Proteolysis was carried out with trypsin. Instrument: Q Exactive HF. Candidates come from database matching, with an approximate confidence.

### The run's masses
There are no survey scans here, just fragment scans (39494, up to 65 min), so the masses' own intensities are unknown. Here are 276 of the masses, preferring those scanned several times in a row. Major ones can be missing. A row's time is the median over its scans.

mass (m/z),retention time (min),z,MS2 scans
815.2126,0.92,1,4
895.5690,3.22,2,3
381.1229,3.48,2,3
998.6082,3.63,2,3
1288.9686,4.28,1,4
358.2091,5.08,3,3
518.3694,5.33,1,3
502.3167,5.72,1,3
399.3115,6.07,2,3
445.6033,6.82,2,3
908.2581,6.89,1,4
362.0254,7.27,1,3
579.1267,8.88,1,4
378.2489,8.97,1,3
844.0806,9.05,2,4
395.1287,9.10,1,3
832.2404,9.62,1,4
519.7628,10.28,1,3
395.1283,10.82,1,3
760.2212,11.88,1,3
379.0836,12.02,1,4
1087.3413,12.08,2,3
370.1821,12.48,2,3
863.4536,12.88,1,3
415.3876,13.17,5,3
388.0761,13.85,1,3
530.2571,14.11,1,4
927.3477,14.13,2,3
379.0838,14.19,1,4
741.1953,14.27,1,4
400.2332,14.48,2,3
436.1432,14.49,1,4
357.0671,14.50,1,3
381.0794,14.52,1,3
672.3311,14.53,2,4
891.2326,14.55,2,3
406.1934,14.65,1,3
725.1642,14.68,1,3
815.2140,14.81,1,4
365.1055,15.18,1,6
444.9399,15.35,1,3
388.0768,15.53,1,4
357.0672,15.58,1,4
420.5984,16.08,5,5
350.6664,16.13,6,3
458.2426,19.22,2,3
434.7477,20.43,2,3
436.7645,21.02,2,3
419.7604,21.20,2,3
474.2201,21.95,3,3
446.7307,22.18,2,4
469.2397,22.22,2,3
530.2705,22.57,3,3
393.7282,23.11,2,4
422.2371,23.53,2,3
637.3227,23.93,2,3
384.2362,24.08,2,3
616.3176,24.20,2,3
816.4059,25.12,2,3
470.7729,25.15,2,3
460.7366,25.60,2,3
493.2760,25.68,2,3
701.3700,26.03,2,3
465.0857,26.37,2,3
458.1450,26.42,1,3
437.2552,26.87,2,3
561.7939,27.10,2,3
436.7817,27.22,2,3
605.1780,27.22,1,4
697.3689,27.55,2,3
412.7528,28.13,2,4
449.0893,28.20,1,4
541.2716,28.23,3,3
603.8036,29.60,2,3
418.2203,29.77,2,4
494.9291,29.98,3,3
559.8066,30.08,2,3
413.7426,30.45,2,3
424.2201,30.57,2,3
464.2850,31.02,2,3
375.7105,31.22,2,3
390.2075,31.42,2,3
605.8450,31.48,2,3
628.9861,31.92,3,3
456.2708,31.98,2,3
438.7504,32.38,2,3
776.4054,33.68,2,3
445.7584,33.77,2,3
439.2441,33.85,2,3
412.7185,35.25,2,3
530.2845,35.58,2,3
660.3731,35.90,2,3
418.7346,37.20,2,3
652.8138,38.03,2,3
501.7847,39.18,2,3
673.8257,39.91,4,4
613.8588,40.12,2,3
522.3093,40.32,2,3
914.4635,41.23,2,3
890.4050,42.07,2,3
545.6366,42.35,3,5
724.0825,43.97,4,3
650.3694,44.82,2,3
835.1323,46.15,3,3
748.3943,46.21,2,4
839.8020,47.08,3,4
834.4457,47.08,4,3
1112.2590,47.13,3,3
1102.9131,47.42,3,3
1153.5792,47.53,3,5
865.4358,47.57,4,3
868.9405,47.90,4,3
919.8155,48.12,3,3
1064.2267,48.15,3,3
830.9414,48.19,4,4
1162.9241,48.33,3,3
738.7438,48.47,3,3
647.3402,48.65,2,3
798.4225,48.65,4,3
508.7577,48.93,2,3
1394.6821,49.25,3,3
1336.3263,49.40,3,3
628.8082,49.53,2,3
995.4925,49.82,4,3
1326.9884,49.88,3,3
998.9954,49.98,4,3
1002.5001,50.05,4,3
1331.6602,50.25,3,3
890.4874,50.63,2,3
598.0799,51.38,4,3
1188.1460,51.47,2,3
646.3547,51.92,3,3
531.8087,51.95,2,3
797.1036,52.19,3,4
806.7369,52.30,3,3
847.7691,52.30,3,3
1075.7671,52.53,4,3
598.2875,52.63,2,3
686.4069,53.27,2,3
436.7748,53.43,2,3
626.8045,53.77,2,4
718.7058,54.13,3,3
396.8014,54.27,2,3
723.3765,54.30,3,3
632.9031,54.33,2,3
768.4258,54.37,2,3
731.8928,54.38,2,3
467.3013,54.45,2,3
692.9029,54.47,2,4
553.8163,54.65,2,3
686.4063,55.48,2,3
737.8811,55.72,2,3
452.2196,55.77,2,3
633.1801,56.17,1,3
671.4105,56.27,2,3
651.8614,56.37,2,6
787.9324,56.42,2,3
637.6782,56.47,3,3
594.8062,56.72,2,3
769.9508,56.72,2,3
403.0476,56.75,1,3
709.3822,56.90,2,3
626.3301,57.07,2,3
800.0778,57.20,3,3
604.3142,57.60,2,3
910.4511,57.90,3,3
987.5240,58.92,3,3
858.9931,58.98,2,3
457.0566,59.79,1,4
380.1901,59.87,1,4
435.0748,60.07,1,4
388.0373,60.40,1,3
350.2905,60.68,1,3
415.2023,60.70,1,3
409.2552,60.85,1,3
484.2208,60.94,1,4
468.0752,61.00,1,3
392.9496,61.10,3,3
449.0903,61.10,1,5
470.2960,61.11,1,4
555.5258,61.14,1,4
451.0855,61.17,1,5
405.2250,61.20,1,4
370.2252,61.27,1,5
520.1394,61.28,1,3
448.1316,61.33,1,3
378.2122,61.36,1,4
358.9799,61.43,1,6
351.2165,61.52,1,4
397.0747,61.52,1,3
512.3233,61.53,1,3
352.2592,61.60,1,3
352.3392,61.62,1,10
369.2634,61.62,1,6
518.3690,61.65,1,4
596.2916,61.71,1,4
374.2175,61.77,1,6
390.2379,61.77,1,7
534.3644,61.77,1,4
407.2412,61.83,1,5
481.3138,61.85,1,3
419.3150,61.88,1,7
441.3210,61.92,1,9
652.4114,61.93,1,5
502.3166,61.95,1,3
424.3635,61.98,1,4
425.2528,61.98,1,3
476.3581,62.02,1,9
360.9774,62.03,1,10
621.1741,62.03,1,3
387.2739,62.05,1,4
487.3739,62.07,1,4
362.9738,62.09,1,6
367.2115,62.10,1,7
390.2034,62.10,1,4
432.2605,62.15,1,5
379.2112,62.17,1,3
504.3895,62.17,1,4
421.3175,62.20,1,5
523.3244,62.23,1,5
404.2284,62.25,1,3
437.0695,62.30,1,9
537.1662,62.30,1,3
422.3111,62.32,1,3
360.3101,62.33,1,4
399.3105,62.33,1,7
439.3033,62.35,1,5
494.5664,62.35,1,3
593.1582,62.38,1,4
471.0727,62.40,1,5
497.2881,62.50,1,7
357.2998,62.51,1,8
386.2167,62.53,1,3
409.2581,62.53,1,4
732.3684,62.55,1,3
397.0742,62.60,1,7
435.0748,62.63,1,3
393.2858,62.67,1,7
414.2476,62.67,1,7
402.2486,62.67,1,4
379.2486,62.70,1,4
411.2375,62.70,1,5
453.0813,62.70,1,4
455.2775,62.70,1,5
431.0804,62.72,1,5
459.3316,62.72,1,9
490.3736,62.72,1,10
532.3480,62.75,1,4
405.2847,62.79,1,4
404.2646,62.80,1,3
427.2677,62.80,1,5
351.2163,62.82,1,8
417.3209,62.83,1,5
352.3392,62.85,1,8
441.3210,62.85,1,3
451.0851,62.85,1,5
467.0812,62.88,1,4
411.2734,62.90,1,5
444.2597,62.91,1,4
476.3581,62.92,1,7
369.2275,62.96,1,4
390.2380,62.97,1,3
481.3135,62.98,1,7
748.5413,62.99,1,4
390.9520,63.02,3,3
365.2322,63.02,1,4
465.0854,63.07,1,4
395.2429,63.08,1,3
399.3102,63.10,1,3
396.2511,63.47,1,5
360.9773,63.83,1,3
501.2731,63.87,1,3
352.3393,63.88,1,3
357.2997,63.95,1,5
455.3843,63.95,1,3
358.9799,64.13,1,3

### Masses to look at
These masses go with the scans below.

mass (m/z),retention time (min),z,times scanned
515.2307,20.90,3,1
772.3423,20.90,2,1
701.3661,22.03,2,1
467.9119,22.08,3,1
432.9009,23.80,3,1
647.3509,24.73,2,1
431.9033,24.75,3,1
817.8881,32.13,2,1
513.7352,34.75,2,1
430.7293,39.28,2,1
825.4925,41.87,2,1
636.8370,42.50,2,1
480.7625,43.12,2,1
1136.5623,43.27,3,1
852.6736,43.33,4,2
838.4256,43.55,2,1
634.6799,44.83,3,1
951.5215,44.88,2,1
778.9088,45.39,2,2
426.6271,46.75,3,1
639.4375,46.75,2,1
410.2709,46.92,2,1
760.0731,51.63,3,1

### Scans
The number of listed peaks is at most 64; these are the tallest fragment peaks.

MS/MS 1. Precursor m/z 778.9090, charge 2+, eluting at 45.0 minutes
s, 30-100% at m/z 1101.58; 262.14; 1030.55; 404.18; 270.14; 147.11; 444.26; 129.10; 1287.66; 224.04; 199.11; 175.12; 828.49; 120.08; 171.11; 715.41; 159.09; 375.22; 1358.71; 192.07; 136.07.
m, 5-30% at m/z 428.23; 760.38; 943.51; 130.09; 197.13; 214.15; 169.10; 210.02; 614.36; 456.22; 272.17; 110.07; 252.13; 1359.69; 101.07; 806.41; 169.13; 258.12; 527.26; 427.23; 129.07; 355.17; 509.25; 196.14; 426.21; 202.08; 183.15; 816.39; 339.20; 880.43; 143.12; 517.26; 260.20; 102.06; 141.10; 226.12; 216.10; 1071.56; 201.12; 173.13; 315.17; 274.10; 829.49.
Explained peaks: 175.12 [y1 +R], 444.26 [y4 +PTA], 614.36 [y6 +GI], 715.41 [y7 +T], 828.49 [y8 +I], 943.51 [y9 +D], 1030.55 [y10 +S], 1101.58 [y11 +A], 1287.66 [y12 +W], 1358.71 [y13 +A], 199.11 [b2 +TP], 270.14 [b3 +A], 456.22 [b4 +W], 527.26 [b5 +A], 427.23 [y4-NH3], 252.13 [b3-H2O], 509.25 [b5-H2O], 171.11 [a2], 428.23 [a4], 141.10 [internal-PA-CO], 169.10 [internal-PA], 258.12 [internal-AW], 274.10 [internal-ASD], 355.17 [internal-PAW], 159.09 [immonium W]
Top candidate: TPAWASDITGIPTAR (0.99)

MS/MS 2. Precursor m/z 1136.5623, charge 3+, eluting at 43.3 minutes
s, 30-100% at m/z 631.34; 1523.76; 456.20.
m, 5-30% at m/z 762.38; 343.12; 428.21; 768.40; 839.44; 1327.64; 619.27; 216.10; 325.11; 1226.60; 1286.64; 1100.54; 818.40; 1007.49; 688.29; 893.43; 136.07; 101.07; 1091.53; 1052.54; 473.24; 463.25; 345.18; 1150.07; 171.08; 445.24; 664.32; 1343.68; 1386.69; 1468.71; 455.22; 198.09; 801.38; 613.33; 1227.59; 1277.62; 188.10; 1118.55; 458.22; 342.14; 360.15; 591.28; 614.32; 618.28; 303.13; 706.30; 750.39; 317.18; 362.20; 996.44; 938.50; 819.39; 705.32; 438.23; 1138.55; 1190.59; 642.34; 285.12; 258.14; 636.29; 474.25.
Explained peaks: 362.20 [y3 +NTK], 463.25 [y4 +T], 631.34 [y6 +PA], 768.40 [y7 +H], 839.44 [y8 +A], 938.50 [y9 +V], 1052.54 [y10 +N], 1226.60 [y11 +C[+71.0371]], 1327.64 [y12 +T], 664.32 [y12 2+], 1523.76 [y14 +PV], 762.38 [y14 2+], 1007.49 [y19 2+], 1100.54 [y21 2+ +SV], 1150.07 [y22 2+ +V], 1286.64 [y25 2+ +SSV], 1386.69 [y27 2+ +SL], 216.10 [b2 +QS], 303.13 [b3 +S], 360.15 [b4 +G], 473.24 [b5 +L], 636.29 [b6 +Y], 345.18 [y3-NH3], 445.24 [y4-H2O], 613.33 [y6-H2O], 614.32 [y6-NH3], 750.39 [y7-H2O], 198.09 [b2-H2O], 285.12 [b3-H2O], 342.14 [b4-H2O], 343.12 [b4-NH3], 455.22 [b5-H2O], 456.20 [b5-NH3], 618.28 [b6-H2O], 619.27 [b6-NH3], 705.32 [b7-H2O], 706.30 [b7-NH3], 818.40 [b8-H2O], 819.39 [b8-NH3], 1091.53 [b11-H2O], 1190.59 [b12-H2O], 1277.62 [b13-H2O], 101.07 [a1], 188.10 [a2], 258.14 [internal-SGL], 136.07 [immonium Y]
Top candidate: QSSGLYSLSSVVSVTSSSQPVTC[+71.0371]NVAHPATNTK (0.90)

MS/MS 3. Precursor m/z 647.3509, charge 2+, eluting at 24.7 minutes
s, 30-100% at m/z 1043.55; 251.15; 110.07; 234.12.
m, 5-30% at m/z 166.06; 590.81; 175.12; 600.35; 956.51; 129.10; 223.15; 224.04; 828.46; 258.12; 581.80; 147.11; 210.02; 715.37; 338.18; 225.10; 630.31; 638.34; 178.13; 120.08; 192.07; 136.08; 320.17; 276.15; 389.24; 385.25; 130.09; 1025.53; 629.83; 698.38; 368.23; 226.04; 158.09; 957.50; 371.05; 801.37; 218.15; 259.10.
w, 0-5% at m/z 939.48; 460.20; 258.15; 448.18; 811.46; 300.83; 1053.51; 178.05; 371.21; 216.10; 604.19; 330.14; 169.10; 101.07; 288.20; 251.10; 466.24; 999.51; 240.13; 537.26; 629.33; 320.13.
Explained peaks: 175.12 [y1 +R], 288.20 [y2 +L], 385.25 [y3 +P], 600.35 [y5 +NT], 715.37 [y6 +D], 828.46 [y7 +L], 956.51 [y8 +Q], 1043.55 [y9 +S], 590.81 [y10 2+ +H], 251.15 [b2 +LH], 338.18 [b3 +S], 466.24 [b4 +Q], 158.09 [y1-NH3], 368.23 [y3-NH3], 1025.53 [y9-H2O], 581.80 [y10-H2O 2+], 320.17 [b3-H2O], 223.15 [a2], 638.34 [precursor-H2O 2+], 216.10 [internal-SQ], 225.10 [internal-HS], 101.07 [immonium Q], 110.07 [immonium H]
Top candidate: LHSQLDNTPLR (0.99)

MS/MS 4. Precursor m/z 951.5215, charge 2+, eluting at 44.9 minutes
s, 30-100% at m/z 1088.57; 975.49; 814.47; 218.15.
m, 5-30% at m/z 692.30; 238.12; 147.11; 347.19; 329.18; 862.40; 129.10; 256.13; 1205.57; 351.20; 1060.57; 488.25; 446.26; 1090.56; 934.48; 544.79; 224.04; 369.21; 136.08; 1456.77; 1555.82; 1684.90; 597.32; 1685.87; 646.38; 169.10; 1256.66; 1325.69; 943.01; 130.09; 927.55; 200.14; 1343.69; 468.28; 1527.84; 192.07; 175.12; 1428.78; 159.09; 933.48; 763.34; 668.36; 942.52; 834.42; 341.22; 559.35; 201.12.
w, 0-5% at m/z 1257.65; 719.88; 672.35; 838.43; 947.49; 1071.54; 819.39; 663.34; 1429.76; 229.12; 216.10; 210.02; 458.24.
Explained peaks: 147.11 [y1 +K], 218.15 [y2 +A], 347.19 [y3 +E], 446.26 [y4 +V], 646.38 [y6 +SL], 814.47 [y8 +PA], 927.55 [y9 +L], 692.30 [b5], 763.34 [b6 +A], 862.40 [b7 +V], 975.49 [b8 +L], 488.25 [b8 2+], 1088.57 [b9 +L], 544.79 [b9 2+], 1256.66 [b11 +PA], 1343.69 [b12 +S], 672.35 [b12 2+], 1456.77 [b13 +L], 1684.90 [b15 +VE], 129.10 [y1-H2O], 130.09 [y1-NH3], 200.14 [y2-H2O], 201.12 [y2-NH3], 329.18 [y3-H2O], 1071.54 [b9-NH3], 1325.69 [b12-H2O], 663.34 [b12-H2O 2+], 719.88 [b13-H2O 2+], 947.49 [a8], 1060.57 [a9], 1428.78 [a13], 942.52 [precursor-H2O 2+], 943.01 [precursor-NH3 2+], 169.10 [internal-PA], 229.12 [internal-VE], 238.12 [internal-PAS-H2O], 256.13 [internal-PAS], 369.21 [internal-LPAS], 468.28 [internal-PASLV], 597.32 [internal-PASLVE], 136.08 [immonium Y]
Top candidate: RQYEDAVLLPASLVEAK (0.99)

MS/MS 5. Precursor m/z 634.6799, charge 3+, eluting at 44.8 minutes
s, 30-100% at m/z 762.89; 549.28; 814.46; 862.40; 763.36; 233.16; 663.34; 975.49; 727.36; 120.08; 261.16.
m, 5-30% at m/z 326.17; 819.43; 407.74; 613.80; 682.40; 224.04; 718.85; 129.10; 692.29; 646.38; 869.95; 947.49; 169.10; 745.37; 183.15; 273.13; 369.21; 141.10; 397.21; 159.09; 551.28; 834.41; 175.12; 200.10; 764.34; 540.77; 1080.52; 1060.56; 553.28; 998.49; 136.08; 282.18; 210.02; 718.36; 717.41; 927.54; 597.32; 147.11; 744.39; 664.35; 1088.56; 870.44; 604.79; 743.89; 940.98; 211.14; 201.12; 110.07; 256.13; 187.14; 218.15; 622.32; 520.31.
Same neutral mass as scan 4, in a different charge state and at about the same time. The peaks in common include scan 4's b5, b7, b8, b9, y1, y2, y6 and y8.
Explained peaks: 147.11 [y1 +K], 218.15 [y2 +A], 646.38 [y6], 717.41 [y7 +A], 814.46 [y8 +P], 407.74 [y8 2+], 692.29 [b5], 862.40 [b7 +AV], 975.49 [b8 +L], 1088.56 [b9 +L], 129.10 [y1-H2O], 201.12 [y2-NH3], 663.34 [b12-H2O 2+], 869.95 [b16-NH3 2+], 834.41 [a7], 947.49 [a8], 256.13 [internal-PAS], 282.18 [internal-LPA], 369.21 [internal-LPAS], 597.32 [internal-PASLVE], 136.08 [immonium Y]
Top candidate: RQYEDAVLLPASLVEAK (0.99)

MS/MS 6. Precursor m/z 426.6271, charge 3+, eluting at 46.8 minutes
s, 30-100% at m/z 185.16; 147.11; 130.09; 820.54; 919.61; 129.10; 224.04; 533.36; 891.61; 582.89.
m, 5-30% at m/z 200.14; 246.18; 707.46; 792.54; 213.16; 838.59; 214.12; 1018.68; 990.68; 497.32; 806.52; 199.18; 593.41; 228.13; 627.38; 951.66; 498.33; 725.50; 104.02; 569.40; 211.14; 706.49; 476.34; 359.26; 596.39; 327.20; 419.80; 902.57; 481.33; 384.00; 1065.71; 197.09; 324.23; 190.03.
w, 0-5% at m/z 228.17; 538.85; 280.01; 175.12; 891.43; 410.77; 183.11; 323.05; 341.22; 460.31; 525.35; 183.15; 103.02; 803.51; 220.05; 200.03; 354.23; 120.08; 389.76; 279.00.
Explained peaks: 147.11 [y1 +K], 246.18 [y2 +V], 359.26 [y3 +L], 569.40 [y5 +PL], 725.50 [y6 +R], 838.59 [y7 +L], 419.80 [y7 2+], 951.66 [y8 +L], 476.34 [y8 2+], 1065.71 [y9 +N], 533.36 [y9 2+], 582.89 [y10 2+ +V], 213.16 [b2 +IV], 327.20 [b3 +N], 806.52 [b7], 919.61 [b8 +L], 460.31 [b8 2+], 129.10 [y1-H2O], 130.09 [y1-NH3], 228.17 [y2-H2O], 902.57 [b8-NH3], 185.16 [a2], 891.61 [a8], 183.15 [internal-PL-CO], 200.14 [internal-NL-CO], 211.14 [internal-PL], 214.12 [internal-VN], 228.13 [internal-NL], 324.23 [internal-PLL], 341.22 [internal-NLL], 497.32 [internal-NLLR]
Top candidate: IVNLLRPLLVK (0.99)

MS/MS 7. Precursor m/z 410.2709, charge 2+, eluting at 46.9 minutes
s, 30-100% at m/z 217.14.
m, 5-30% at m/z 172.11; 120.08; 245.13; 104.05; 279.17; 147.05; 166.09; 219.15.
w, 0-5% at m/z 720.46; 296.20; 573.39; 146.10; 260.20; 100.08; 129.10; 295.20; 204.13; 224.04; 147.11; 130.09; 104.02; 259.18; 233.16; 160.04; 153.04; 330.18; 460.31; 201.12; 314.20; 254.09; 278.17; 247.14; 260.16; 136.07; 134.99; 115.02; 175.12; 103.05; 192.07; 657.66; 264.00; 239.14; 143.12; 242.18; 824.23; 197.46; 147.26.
Explained peaks: 147.11 [y1 +K], 260.20 [y2 +L], 460.31 [y4 +SL], 573.39 [y5 +L], 720.46 [y6 +F], 247.14 [b2 +VF], 129.10 [y1-H2O], 130.09 [y1-NH3], 242.18 [y2-H2O], 219.15 [a2], 120.08 [immonium F]
Top candidate: VFLSLLK (0.98)

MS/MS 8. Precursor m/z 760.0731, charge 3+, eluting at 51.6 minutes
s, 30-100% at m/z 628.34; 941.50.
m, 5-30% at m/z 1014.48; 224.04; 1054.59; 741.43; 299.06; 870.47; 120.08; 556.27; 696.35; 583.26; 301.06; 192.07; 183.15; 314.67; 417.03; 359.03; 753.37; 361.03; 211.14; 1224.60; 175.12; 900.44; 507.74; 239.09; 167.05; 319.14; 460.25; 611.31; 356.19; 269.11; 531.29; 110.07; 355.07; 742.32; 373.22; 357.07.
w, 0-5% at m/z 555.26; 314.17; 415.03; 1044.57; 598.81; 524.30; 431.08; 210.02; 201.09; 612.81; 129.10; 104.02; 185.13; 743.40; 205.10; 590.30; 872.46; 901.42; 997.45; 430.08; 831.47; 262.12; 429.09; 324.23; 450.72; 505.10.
Explained peaks: 175.12 [y1 +R], 373.22 [y3 +PT], 460.25 [y4 +S], 531.29 [y5 +A], 628.34 [y6 +P], 314.67 [y6 2+], 741.43 [y7 +L], 870.47 [y8 +E], 941.50 [y9 +A], 1054.59 [y10 +L], 269.11 [b2 +MH], 583.26 [b5 +SNI], 696.35 [b6 +I], 753.37 [b7 +G], 900.44 [b8 +F], 450.72 [b8 2+], 1014.48 [b9 +N], 507.74 [b9 2+], 556.27 [b10 2+ +P], 1224.60 [b11 +L], 612.81 [b11 2+], 356.19 [y3-NH3], 611.31 [y6-NH3], 997.45 [b9-NH3], 183.15 [internal-PL-CO], 185.13 [internal-LA], 201.09 [internal-AE], 205.10 [internal-GF], 211.14 [internal-PL], 262.12 [internal-FN], 314.17 [internal-LAE], 319.14 [internal-GFN], 324.23 [internal-PLL], 524.30 [internal-PLLAE], 110.07 [immonium H], 120.08 [immonium F]
Top candidate: MHSNIIGFNPLLAELPASPTR (0.90)

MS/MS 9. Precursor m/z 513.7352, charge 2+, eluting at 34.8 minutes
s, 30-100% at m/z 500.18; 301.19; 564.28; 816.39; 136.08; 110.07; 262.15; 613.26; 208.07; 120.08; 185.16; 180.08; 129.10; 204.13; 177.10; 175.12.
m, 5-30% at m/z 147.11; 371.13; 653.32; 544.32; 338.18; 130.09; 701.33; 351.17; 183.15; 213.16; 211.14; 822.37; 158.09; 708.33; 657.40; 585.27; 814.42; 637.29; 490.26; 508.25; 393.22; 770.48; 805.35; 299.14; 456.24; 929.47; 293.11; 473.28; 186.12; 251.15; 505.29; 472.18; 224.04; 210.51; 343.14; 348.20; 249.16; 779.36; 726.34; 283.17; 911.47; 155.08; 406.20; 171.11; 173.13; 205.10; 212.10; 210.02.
Explained peaks: 175.12 [y1 +R], 393.22 [y3 +FA], 508.25 [y4 +D], 637.29 [y5 +E], 708.33 [y6 +A], 822.37 [y7 +N], 205.10 [b2 +GF], 158.09 [y1-NH3], 805.35 [y7-NH3], 177.10 [a2], 120.08 [immonium F]
Top candidate: GFNAEDFAR (0.90)
Looks chimeric with: QELLAAVGAR (2+, m/z 514.30): 473.28 [y5], 544.32 [y6], 657.40 [y7], 770.48 [y8]

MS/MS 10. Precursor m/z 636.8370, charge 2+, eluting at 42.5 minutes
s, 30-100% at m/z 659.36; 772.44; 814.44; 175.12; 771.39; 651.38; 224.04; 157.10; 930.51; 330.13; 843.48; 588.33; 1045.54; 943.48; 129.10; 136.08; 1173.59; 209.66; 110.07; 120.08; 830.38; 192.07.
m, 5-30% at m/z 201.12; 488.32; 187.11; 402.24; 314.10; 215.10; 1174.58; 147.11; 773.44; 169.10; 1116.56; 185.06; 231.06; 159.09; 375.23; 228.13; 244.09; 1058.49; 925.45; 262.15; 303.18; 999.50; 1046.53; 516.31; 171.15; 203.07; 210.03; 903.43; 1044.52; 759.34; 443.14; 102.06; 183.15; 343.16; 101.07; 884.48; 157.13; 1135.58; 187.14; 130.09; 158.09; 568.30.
Explained peaks: 175.12 [y1 +R], 303.18 [y2 +Q], 402.24 [y3 +V], 588.33 [y4 +W], 659.36 [y5 +A], 772.44 [y6 +L], 843.48 [y7 +A], 930.51 [y8 +S], 1045.54 [y9 +D], 1116.56 [y10 +A], 1173.59 [y11 +G], 157.10 [b2 +VG], 228.13 [b3 +A], 343.16 [b4 +D], 158.09 [y1-NH3], 129.10 [a2], 244.09 [internal-GAD], 101.07 [immonium Q], 159.09 [immonium W]
Top candidate: VGADSALAWVQR (0.99)
Looks chimeric with: DDTEYYLLSR (2+, m/z 637.80): 231.06 [b2], 262.15 [y2], 375.23 [y3], 488.32 [y4], 651.38 [y5], 814.44 [y6], 943.48 [y7]

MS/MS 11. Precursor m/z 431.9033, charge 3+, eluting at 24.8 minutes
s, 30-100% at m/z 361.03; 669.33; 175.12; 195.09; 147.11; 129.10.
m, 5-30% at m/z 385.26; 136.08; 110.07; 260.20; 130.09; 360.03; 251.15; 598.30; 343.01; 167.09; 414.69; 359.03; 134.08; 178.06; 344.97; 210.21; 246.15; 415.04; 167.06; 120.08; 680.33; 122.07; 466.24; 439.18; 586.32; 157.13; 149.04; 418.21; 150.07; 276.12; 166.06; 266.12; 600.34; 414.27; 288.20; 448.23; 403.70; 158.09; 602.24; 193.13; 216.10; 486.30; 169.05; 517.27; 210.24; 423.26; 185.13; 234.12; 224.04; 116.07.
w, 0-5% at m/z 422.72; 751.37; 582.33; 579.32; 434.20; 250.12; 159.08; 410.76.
Same neutral mass as scan 3, at another charge and at about the same time. Recurring here: scan 3's b2, b4, y1, y2, y3 and y5.
Explained peaks: 175.12 [y1 +R], 288.20 [y2 +L], 385.26 [y3 +P], 193.13 [y3 2+], 486.30 [y4 +T], 600.34 [y5 +N], 251.15 [b2 +LH], 466.24 [b4 +SQ], 579.32 [b5 +L], 158.09 [y1-NH3], 582.33 [y5-H2O], 448.23 [b4-H2O], 110.07 [immonium H]
Top candidate: LHSQLDNTPLR (0.99)
Looks chimeric with: LAYVGDAR (2+, m/z 432.73): 185.13 [b2], 246.15 [y2], 418.21 [y4], 517.27 [y5], 680.33 [y6], 751.37 [y7]

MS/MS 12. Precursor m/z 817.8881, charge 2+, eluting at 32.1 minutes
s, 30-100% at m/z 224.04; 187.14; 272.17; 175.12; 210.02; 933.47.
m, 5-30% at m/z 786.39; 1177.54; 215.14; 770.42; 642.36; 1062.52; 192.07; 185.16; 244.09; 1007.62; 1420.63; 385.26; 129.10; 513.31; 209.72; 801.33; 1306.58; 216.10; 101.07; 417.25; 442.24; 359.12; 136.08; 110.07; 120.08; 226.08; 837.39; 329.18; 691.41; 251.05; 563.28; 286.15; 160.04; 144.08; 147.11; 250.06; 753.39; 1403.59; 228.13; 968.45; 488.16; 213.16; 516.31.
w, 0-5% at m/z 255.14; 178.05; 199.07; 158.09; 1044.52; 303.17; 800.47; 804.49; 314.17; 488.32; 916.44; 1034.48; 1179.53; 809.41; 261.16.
Explained peaks: 175.12 [y1 +R], 272.17 [y2 +P], 385.26 [y3 +L], 513.31 [y4 +Q], 642.36 [y5 +E], 770.42 [y6 +Q], 933.47 [y7 +Y], 1062.52 [y8 +E], 1177.54 [y9 +D], 1306.58 [y10 +E], 1420.63 [y11 +N], 215.14 [b2 +TL], 329.18 [b3 +N], 158.09 [y1-NH3], 255.14 [y2-NH3], 753.39 [y6-NH3], 916.44 [y7-NH3], 187.14 [a2], 216.10 [internal-NE-CO], 226.08 [internal-NE-H2O], 228.13 [internal-LN], 244.09 [internal-NE], 359.12 [internal-NED], 488.16 [internal-NEDE], 101.07 [immonium Q], 136.08 [immonium Y]
Top candidate: TLNEDEYQEQLPR (0.99)

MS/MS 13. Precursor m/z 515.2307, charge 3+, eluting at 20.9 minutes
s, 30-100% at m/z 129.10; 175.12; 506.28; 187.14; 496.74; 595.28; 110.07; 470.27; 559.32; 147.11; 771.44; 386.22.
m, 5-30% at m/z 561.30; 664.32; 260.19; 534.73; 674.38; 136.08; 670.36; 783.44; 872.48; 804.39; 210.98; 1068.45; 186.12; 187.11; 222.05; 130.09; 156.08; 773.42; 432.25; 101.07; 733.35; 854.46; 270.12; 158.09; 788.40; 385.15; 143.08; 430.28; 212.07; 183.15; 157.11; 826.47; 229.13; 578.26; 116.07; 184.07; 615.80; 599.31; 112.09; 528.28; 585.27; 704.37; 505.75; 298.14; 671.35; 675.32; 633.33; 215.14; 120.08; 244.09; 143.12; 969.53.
Explained peaks: 156.08 [y1 +H], 270.12 [y2 +N], 385.15 [y3 +D], 595.28 [y5 +PL], 298.14 [y5 2+], 184.07 [y3-H2O 2+], 578.26 [y5-NH3], 585.27 [y10-NH3 2+], 212.07 [b2-NH3], 101.07 [immonium Q], 110.07 [immonium H], 136.08 [immonium Y]
Top candidate: NNEQDYGKPLDNH (0.90)

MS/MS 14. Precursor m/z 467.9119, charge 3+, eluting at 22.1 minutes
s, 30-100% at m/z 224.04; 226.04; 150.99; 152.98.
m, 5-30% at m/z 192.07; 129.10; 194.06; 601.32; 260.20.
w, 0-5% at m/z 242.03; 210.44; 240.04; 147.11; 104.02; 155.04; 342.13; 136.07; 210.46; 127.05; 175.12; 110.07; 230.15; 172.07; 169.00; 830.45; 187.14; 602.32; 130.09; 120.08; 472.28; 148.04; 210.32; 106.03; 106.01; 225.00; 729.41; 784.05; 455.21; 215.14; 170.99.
Explained peaks: 147.11 [y1 +K], 260.20 [y2 +L], 601.32 [y5 +PED], 729.41 [y6 +K], 830.45 [y7 +T], 472.28 [y8 2+ +I], 172.07 [b2 +GN], 129.10 [y1-H2O], 130.09 [y1-NH3], 155.04 [b2-NH3]
Top candidate: GNEGTITKPEDLK (0.90)

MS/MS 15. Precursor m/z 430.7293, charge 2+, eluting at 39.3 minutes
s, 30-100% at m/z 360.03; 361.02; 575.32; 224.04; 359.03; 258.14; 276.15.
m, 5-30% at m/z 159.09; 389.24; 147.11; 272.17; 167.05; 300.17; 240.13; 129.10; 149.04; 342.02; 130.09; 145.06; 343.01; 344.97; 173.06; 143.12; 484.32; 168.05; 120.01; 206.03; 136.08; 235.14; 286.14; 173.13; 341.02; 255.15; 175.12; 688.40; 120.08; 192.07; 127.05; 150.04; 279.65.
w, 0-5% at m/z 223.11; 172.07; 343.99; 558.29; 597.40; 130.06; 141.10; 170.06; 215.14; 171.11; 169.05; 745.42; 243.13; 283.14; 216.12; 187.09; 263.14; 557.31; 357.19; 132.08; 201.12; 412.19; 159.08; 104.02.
Explained peaks: 147.11 [y1 +K], 276.15 [y2 +E], 389.24 [y3 +L], 575.32 [y4 +W], 688.40 [y5 +I], 745.42 [y6 +G], 173.06 [b2 +DG], 286.14 [b3 +I], 129.10 [y1-H2O], 130.09 [y1-NH3], 557.31 [y4-H2O], 558.29 [y4-NH3], 279.65 [y4-NH3 2+], 145.06 [a2], 258.14 [a3], 357.19 [internal-GIW], 159.09 [immonium W]
Top candidate: DGIWLEK (0.99)

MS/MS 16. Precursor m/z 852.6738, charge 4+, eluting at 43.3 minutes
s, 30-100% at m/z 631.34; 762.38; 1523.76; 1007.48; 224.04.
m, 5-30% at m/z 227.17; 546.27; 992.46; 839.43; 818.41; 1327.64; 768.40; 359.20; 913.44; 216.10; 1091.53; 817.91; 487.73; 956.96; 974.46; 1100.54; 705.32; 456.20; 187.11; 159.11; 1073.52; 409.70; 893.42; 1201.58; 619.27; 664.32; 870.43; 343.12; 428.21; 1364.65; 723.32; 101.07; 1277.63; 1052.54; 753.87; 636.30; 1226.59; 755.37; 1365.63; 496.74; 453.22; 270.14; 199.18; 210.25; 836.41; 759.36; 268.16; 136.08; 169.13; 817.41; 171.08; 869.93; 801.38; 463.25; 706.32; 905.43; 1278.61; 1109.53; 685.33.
Same neutral mass as scan 2, in a different charge state and at about the same time. Shared peaks include scan 2's y10, y11, y12, y12 2+, y14, y14 2+, y19 2+ and y21 2+.
Explained peaks: 463.25 [y4], 631.34 [y6 +PA], 768.40 [y7 +H], 839.43 [y8 +A], 1052.54 [y10 +NV], 1226.59 [y11 +C[+71.0371]], 1327.64 [y12 +T], 664.32 [y12 2+], 1523.76 [y14 +PV], 762.38 [y14 2+], 869.93 [y16 2+ +SQ], 913.44 [y17 2+ +S], 956.96 [y18 2+ +S], 1007.48 [y19 2+ +T], 1100.54 [y21 2+ +SV], 216.10 [b2 +QS], 636.30 [b6], 723.32 [b7 +S], 836.41 [b8 +L], 753.87 [y14-NH3 2+], 817.41 [y15-H2O 2+], 817.91 [y15-NH3 2+], 343.12 [b4-NH3], 456.20 [b5-NH3], 619.27 [b6-NH3], 705.32 [b7-H2O], 818.41 [b8-H2O], 905.43 [b9-H2O], 992.46 [b10-H2O], 1091.53 [b11-H2O], 1277.63 [b13-H2O], 1278.61 [b13-NH3], 101.07 [a1], 159.11 [internal-SV-CO], 187.11 [internal-SV], 270.14 [internal-PAT], 685.33 [internal-PVTC[+71.0371]NV], 136.08 [immonium Y], 870.43 [y16 2+ 13C]
Top candidate: QSSGLYSLSSVVSVTSSSQPVTC[+71.0371]NVAHPATNTK (0.90)

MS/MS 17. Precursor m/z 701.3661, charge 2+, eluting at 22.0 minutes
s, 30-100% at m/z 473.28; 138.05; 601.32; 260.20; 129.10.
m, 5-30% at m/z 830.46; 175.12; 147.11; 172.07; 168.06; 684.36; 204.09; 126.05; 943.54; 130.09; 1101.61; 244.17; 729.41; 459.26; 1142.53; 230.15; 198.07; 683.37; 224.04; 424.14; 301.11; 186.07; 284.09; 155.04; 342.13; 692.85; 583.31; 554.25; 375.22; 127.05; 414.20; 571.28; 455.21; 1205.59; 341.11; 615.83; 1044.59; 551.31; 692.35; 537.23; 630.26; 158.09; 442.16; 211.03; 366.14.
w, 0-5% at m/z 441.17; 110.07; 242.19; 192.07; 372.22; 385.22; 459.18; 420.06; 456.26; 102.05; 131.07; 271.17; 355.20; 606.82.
Same neutral mass as scan 14, in a different charge state and at about the same time. Recurring here: scan 14's b2, y1, y2, y5, y6 and y7.
Explained peaks: 147.11 [y1 +K], 260.20 [y2 +L], 375.22 [y3 +D], 601.32 [y5 +PE], 729.41 [y6 +K], 830.46 [y7 +T], 943.54 [y8 +I], 1044.59 [y9 +T], 1101.61 [y10 +G], 551.31 [y10 2+], 615.83 [y11 2+ +E], 172.07 [b2 +GN], 301.11 [b3 +E], 459.18 [b5 +GT], 1142.53 [b11], 129.10 [y1-H2O], 130.09 [y1-NH3], 242.19 [y2-H2O], 583.31 [y5-H2O], 606.82 [y11-H2O 2+], 155.04 [b2-NH3], 284.09 [b3-NH3], 341.11 [b4-NH3], 441.17 [b5-H2O], 442.16 [b5-NH3], 692.85 [precursor-NH3 2+], 342.13 [internal-PED], 355.20 [internal-KPE], 455.21 [internal-PEDL], 102.05 [immonium E]
Top candidate: GNEGTITKPEDLK (0.99)

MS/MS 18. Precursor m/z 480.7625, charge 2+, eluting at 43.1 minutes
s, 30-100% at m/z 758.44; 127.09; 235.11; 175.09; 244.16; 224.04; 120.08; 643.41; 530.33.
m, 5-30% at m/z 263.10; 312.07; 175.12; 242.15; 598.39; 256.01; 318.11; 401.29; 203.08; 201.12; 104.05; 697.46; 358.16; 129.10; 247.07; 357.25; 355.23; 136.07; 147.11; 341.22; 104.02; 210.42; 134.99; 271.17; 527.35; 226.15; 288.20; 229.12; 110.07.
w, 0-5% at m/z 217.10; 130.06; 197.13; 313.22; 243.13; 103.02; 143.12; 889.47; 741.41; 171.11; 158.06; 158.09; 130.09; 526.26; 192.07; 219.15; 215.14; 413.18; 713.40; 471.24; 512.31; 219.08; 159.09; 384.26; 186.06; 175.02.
Explained peaks: 175.12 [y1 +R], 288.20 [y2 +L], 401.29 [y3 +L], 530.33 [y4 +E], 643.41 [y5 +I], 758.44 [y6 +D], 203.08 [b2 +AM], 318.11 [b3 +D], 158.09 [y1-NH3], 271.17 [y2-NH3], 384.26 [y3-NH3], 512.31 [y4-H2O], 741.41 [y6-NH3], 175.09 [a2], 358.16 [internal-DIE], 471.24 [internal-DIEL], 104.05 [immonium M]
Top candidate: AMDIELLR (0.99)

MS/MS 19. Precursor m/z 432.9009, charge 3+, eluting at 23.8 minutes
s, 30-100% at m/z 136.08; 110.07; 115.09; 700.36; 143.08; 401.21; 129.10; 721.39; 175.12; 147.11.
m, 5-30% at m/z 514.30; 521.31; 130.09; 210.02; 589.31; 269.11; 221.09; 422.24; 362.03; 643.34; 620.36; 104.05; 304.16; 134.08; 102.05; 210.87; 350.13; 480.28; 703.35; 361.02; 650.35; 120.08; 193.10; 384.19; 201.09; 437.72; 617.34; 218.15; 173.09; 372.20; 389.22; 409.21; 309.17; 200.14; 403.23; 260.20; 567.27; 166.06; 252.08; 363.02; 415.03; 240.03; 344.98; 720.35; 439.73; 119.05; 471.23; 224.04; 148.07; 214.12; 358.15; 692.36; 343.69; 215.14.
Explained peaks: 147.11 [y1 +K], 260.20 [y2 +I], 480.28 [y4 +GY], 617.34 [y5 +H], 309.17 [y5 2+], 389.22 [y10 3+], 269.11 [b2 +MH], 567.27 [b5 +QVA], 409.21 [b7 2+ +LH], 437.72 [b8 2+ +G], 129.10 [y1-H2O], 130.09 [y1-NH3], 358.15 [internal-HGY], 471.23 [internal-LHGY], 104.05 [immonium M], 110.07 [immonium H], 136.08 [immonium Y]
Top candidate: MHQVALHGYIK (0.99)
Looks chimeric with: YGELPER (2+, m/z 432.22): 175.12 [y1], 221.09 [b2], 304.16 [y2], 350.13 [b3], 401.21 [y3], 514.30 [y4], 643.34 [y5], 700.36 [y6]

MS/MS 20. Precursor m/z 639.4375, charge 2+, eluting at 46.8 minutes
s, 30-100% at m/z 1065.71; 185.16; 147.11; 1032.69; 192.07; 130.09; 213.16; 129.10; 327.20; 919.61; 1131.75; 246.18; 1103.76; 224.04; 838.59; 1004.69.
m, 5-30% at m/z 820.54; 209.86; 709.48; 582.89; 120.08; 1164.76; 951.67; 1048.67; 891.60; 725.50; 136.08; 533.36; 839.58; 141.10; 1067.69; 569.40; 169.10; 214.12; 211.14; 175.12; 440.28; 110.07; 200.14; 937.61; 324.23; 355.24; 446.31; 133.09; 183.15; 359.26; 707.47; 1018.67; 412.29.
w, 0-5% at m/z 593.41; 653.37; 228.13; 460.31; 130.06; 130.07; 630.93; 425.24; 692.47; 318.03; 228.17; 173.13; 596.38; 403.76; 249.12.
Same neutral mass as scan 6, in a different charge state and at about the same time. Shared peaks include scan 6's y3, y5, y6, y7, y8, y9, y9 2+ and y10 2+.
Explained peaks: 147.11 [y1 +K], 246.18 [y2 +V], 359.26 [y3 +L], 569.40 [y5 +PL], 725.50 [y6 +R], 838.59 [y7 +L], 951.67 [y8 +L], 1065.71 [y9 +N], 533.36 [y9 2+], 1164.76 [y10 +V], 582.89 [y10 2+], 213.16 [b2 +IV], 327.20 [b3 +N], 440.28 [b4 +L], 709.48 [b6 +LR], 355.24 [b6 2+], 403.76 [b7 2+ +P], 919.61 [b8 +L], 460.31 [b8 2+], 1032.69 [b9 +L], 1131.75 [b10 +V], 129.10 [y1-H2O], 130.09 [y1-NH3], 228.17 [y2-H2O], 1048.67 [y9-NH3], 185.16 [a2], 412.29 [a4], 1004.69 [a9], 1103.76 [a10], 630.93 [precursor-NH3 2+], 183.15 [internal-PL-CO], 200.14 [internal-NL-CO], 211.14 [internal-PL], 214.12 [internal-VN], 228.13 [internal-NL], 324.23 [internal-PLL]
Top candidate: IVNLLRPLLVK (0.99)

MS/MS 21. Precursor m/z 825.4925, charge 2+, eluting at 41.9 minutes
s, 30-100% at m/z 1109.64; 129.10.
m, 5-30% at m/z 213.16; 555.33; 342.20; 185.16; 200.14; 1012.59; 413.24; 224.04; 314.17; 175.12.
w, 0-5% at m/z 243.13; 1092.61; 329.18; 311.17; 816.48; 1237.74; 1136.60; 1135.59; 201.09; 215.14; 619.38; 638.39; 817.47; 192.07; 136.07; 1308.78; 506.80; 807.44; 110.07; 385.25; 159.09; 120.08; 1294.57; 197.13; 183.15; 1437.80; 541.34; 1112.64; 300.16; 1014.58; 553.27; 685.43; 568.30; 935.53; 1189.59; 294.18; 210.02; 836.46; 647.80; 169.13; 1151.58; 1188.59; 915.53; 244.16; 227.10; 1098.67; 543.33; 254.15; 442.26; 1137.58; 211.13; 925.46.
Explained peaks: 175.12 [y1 +R], 685.43 [y6], 816.48 [y7 +M], 915.53 [y8 +V], 1012.59 [y9 +P], 506.80 [y9 2+], 1109.64 [y10 +P], 555.33 [y10 2+], 1237.74 [y11 +K], 619.38 [y11 2+], 1308.78 [y12 +A], 213.16 [b2 +VL], 342.20 [b3 +E], 413.24 [b4 +A], 541.34 [b5 +K], 638.39 [b6 +P], 1092.61 [y10-NH3], 185.16 [a2], 169.13 [internal-PV-CO], 197.13 [internal-PV], 200.14 [internal-AK], 201.09 [internal-EA], 215.14 [internal-LE-CO], 243.13 [internal-LE], 294.18 [internal-PPV], 311.17 [internal-EAK-H2O], 314.17 [internal-LEA], 329.18 [internal-EAK], 442.26 [internal-LEAK]
Top candidate: VLEAKPPVMALNIVR (0.99)

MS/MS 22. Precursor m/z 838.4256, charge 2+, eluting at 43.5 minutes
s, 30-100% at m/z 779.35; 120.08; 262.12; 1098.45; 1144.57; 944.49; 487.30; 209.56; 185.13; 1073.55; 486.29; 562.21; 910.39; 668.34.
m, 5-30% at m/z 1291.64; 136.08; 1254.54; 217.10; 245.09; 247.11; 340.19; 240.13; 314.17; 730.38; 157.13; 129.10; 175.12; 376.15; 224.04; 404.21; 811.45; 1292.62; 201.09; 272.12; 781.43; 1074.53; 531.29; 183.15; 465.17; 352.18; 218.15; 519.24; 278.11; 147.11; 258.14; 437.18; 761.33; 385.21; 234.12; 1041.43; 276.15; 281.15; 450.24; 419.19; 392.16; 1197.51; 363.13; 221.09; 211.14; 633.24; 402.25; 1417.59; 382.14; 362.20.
Explained peaks: 175.12 [y1 +R], 402.25 [y3 +QV], 531.29 [y4 +E], 668.34 [y5 +H], 781.43 [y6 +L], 944.49 [y7 +Y], 1144.57 [y9 +AE], 1291.64 [y10 +F], 185.13 [b2 +LA], 314.17 [b3 +E], 385.21 [b4 +A], 157.13 [a2], 272.12 [internal-AEA], 419.19 [internal-AEAF], 120.08 [immonium F], 136.08 [immonium Y]
Top candidate: LAEAFAEYLHEQVR (0.99)

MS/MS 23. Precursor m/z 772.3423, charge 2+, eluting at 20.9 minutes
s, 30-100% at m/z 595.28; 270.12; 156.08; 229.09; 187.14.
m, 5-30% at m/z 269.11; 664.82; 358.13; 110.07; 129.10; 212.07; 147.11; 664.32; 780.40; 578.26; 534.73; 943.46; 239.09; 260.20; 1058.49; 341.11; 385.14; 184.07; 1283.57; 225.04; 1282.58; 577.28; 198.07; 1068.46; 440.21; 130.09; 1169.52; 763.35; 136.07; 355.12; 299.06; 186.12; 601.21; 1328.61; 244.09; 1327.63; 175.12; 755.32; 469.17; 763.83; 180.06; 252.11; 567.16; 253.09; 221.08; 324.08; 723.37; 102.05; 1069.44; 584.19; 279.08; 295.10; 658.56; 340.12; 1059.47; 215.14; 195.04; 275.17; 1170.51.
The same neutral mass as scan 13, at another charge and at about the same time. Shared peaks include that scan's y1, y2, y3 and y5.
Explained peaks: 156.08 [y1 +H], 270.12 [y2 +N], 385.14 [y3 +D], 595.28 [y5 +PL], 723.37 [y6 +K], 780.40 [y7 +G], 943.46 [y8 +Y], 1058.49 [y9 +D], 229.09 [b2 +NN], 358.13 [b3 +E], 601.21 [b5 +QD], 252.11 [y2-H2O], 253.09 [y2-NH3], 577.28 [y5-H2O], 578.26 [y5-NH3], 1169.52 [y10-NH3], 212.07 [b2-NH3], 340.12 [b3-H2O], 341.11 [b3-NH3], 469.17 [b4-NH3], 584.19 [b5-NH3], 763.35 [precursor-H2O 2+], 763.83 [precursor-NH3 2+], 186.12 [internal-GK], 244.09 [internal-NE], 102.05 [immonium E], 110.07 [immonium H], 136.07 [immonium Y]
Top candidate: NNEQDYGKPLDNH (0.99)

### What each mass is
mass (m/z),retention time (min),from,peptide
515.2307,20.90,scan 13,NNEQDYGKPLDNH
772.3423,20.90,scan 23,NNEQDYGKPLDNH
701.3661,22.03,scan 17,GNEGTITKPEDLK
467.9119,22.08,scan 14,GNEGTITKPEDLK
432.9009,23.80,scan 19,MHQVALHGYIK
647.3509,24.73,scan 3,LHSQLDNTPLR
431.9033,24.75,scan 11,LHSQLDNTPLR
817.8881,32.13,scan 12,TLNEDEYQEQLPR
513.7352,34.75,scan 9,GFNAEDFAR
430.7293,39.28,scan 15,DGIWLEK
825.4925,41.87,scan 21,VLEAKPPVMALNIVR
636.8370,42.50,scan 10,VGADSALAWVQR
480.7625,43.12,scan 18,AMDIELLR
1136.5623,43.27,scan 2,QSSGLYSLSSVVSVTSSSQPVTC[+71.0371]NVAHPATNTK
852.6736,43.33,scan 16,QSSGLYSLSSVVSVTSSSQPVTC[+71.0371]NVAHPATNTK
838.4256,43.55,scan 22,LAEAFAEYLHEQVR
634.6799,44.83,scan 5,RQYEDAVLLPASLVEAK
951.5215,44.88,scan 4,RQYEDAVLLPASLVEAK
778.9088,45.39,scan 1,TPAWASDITGIPTAR
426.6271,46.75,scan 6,IVNLLRPLLVK
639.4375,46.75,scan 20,IVNLLRPLLVK
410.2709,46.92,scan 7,VFLSLLK
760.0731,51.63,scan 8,MHSNIIGFNPLLAELPASPTR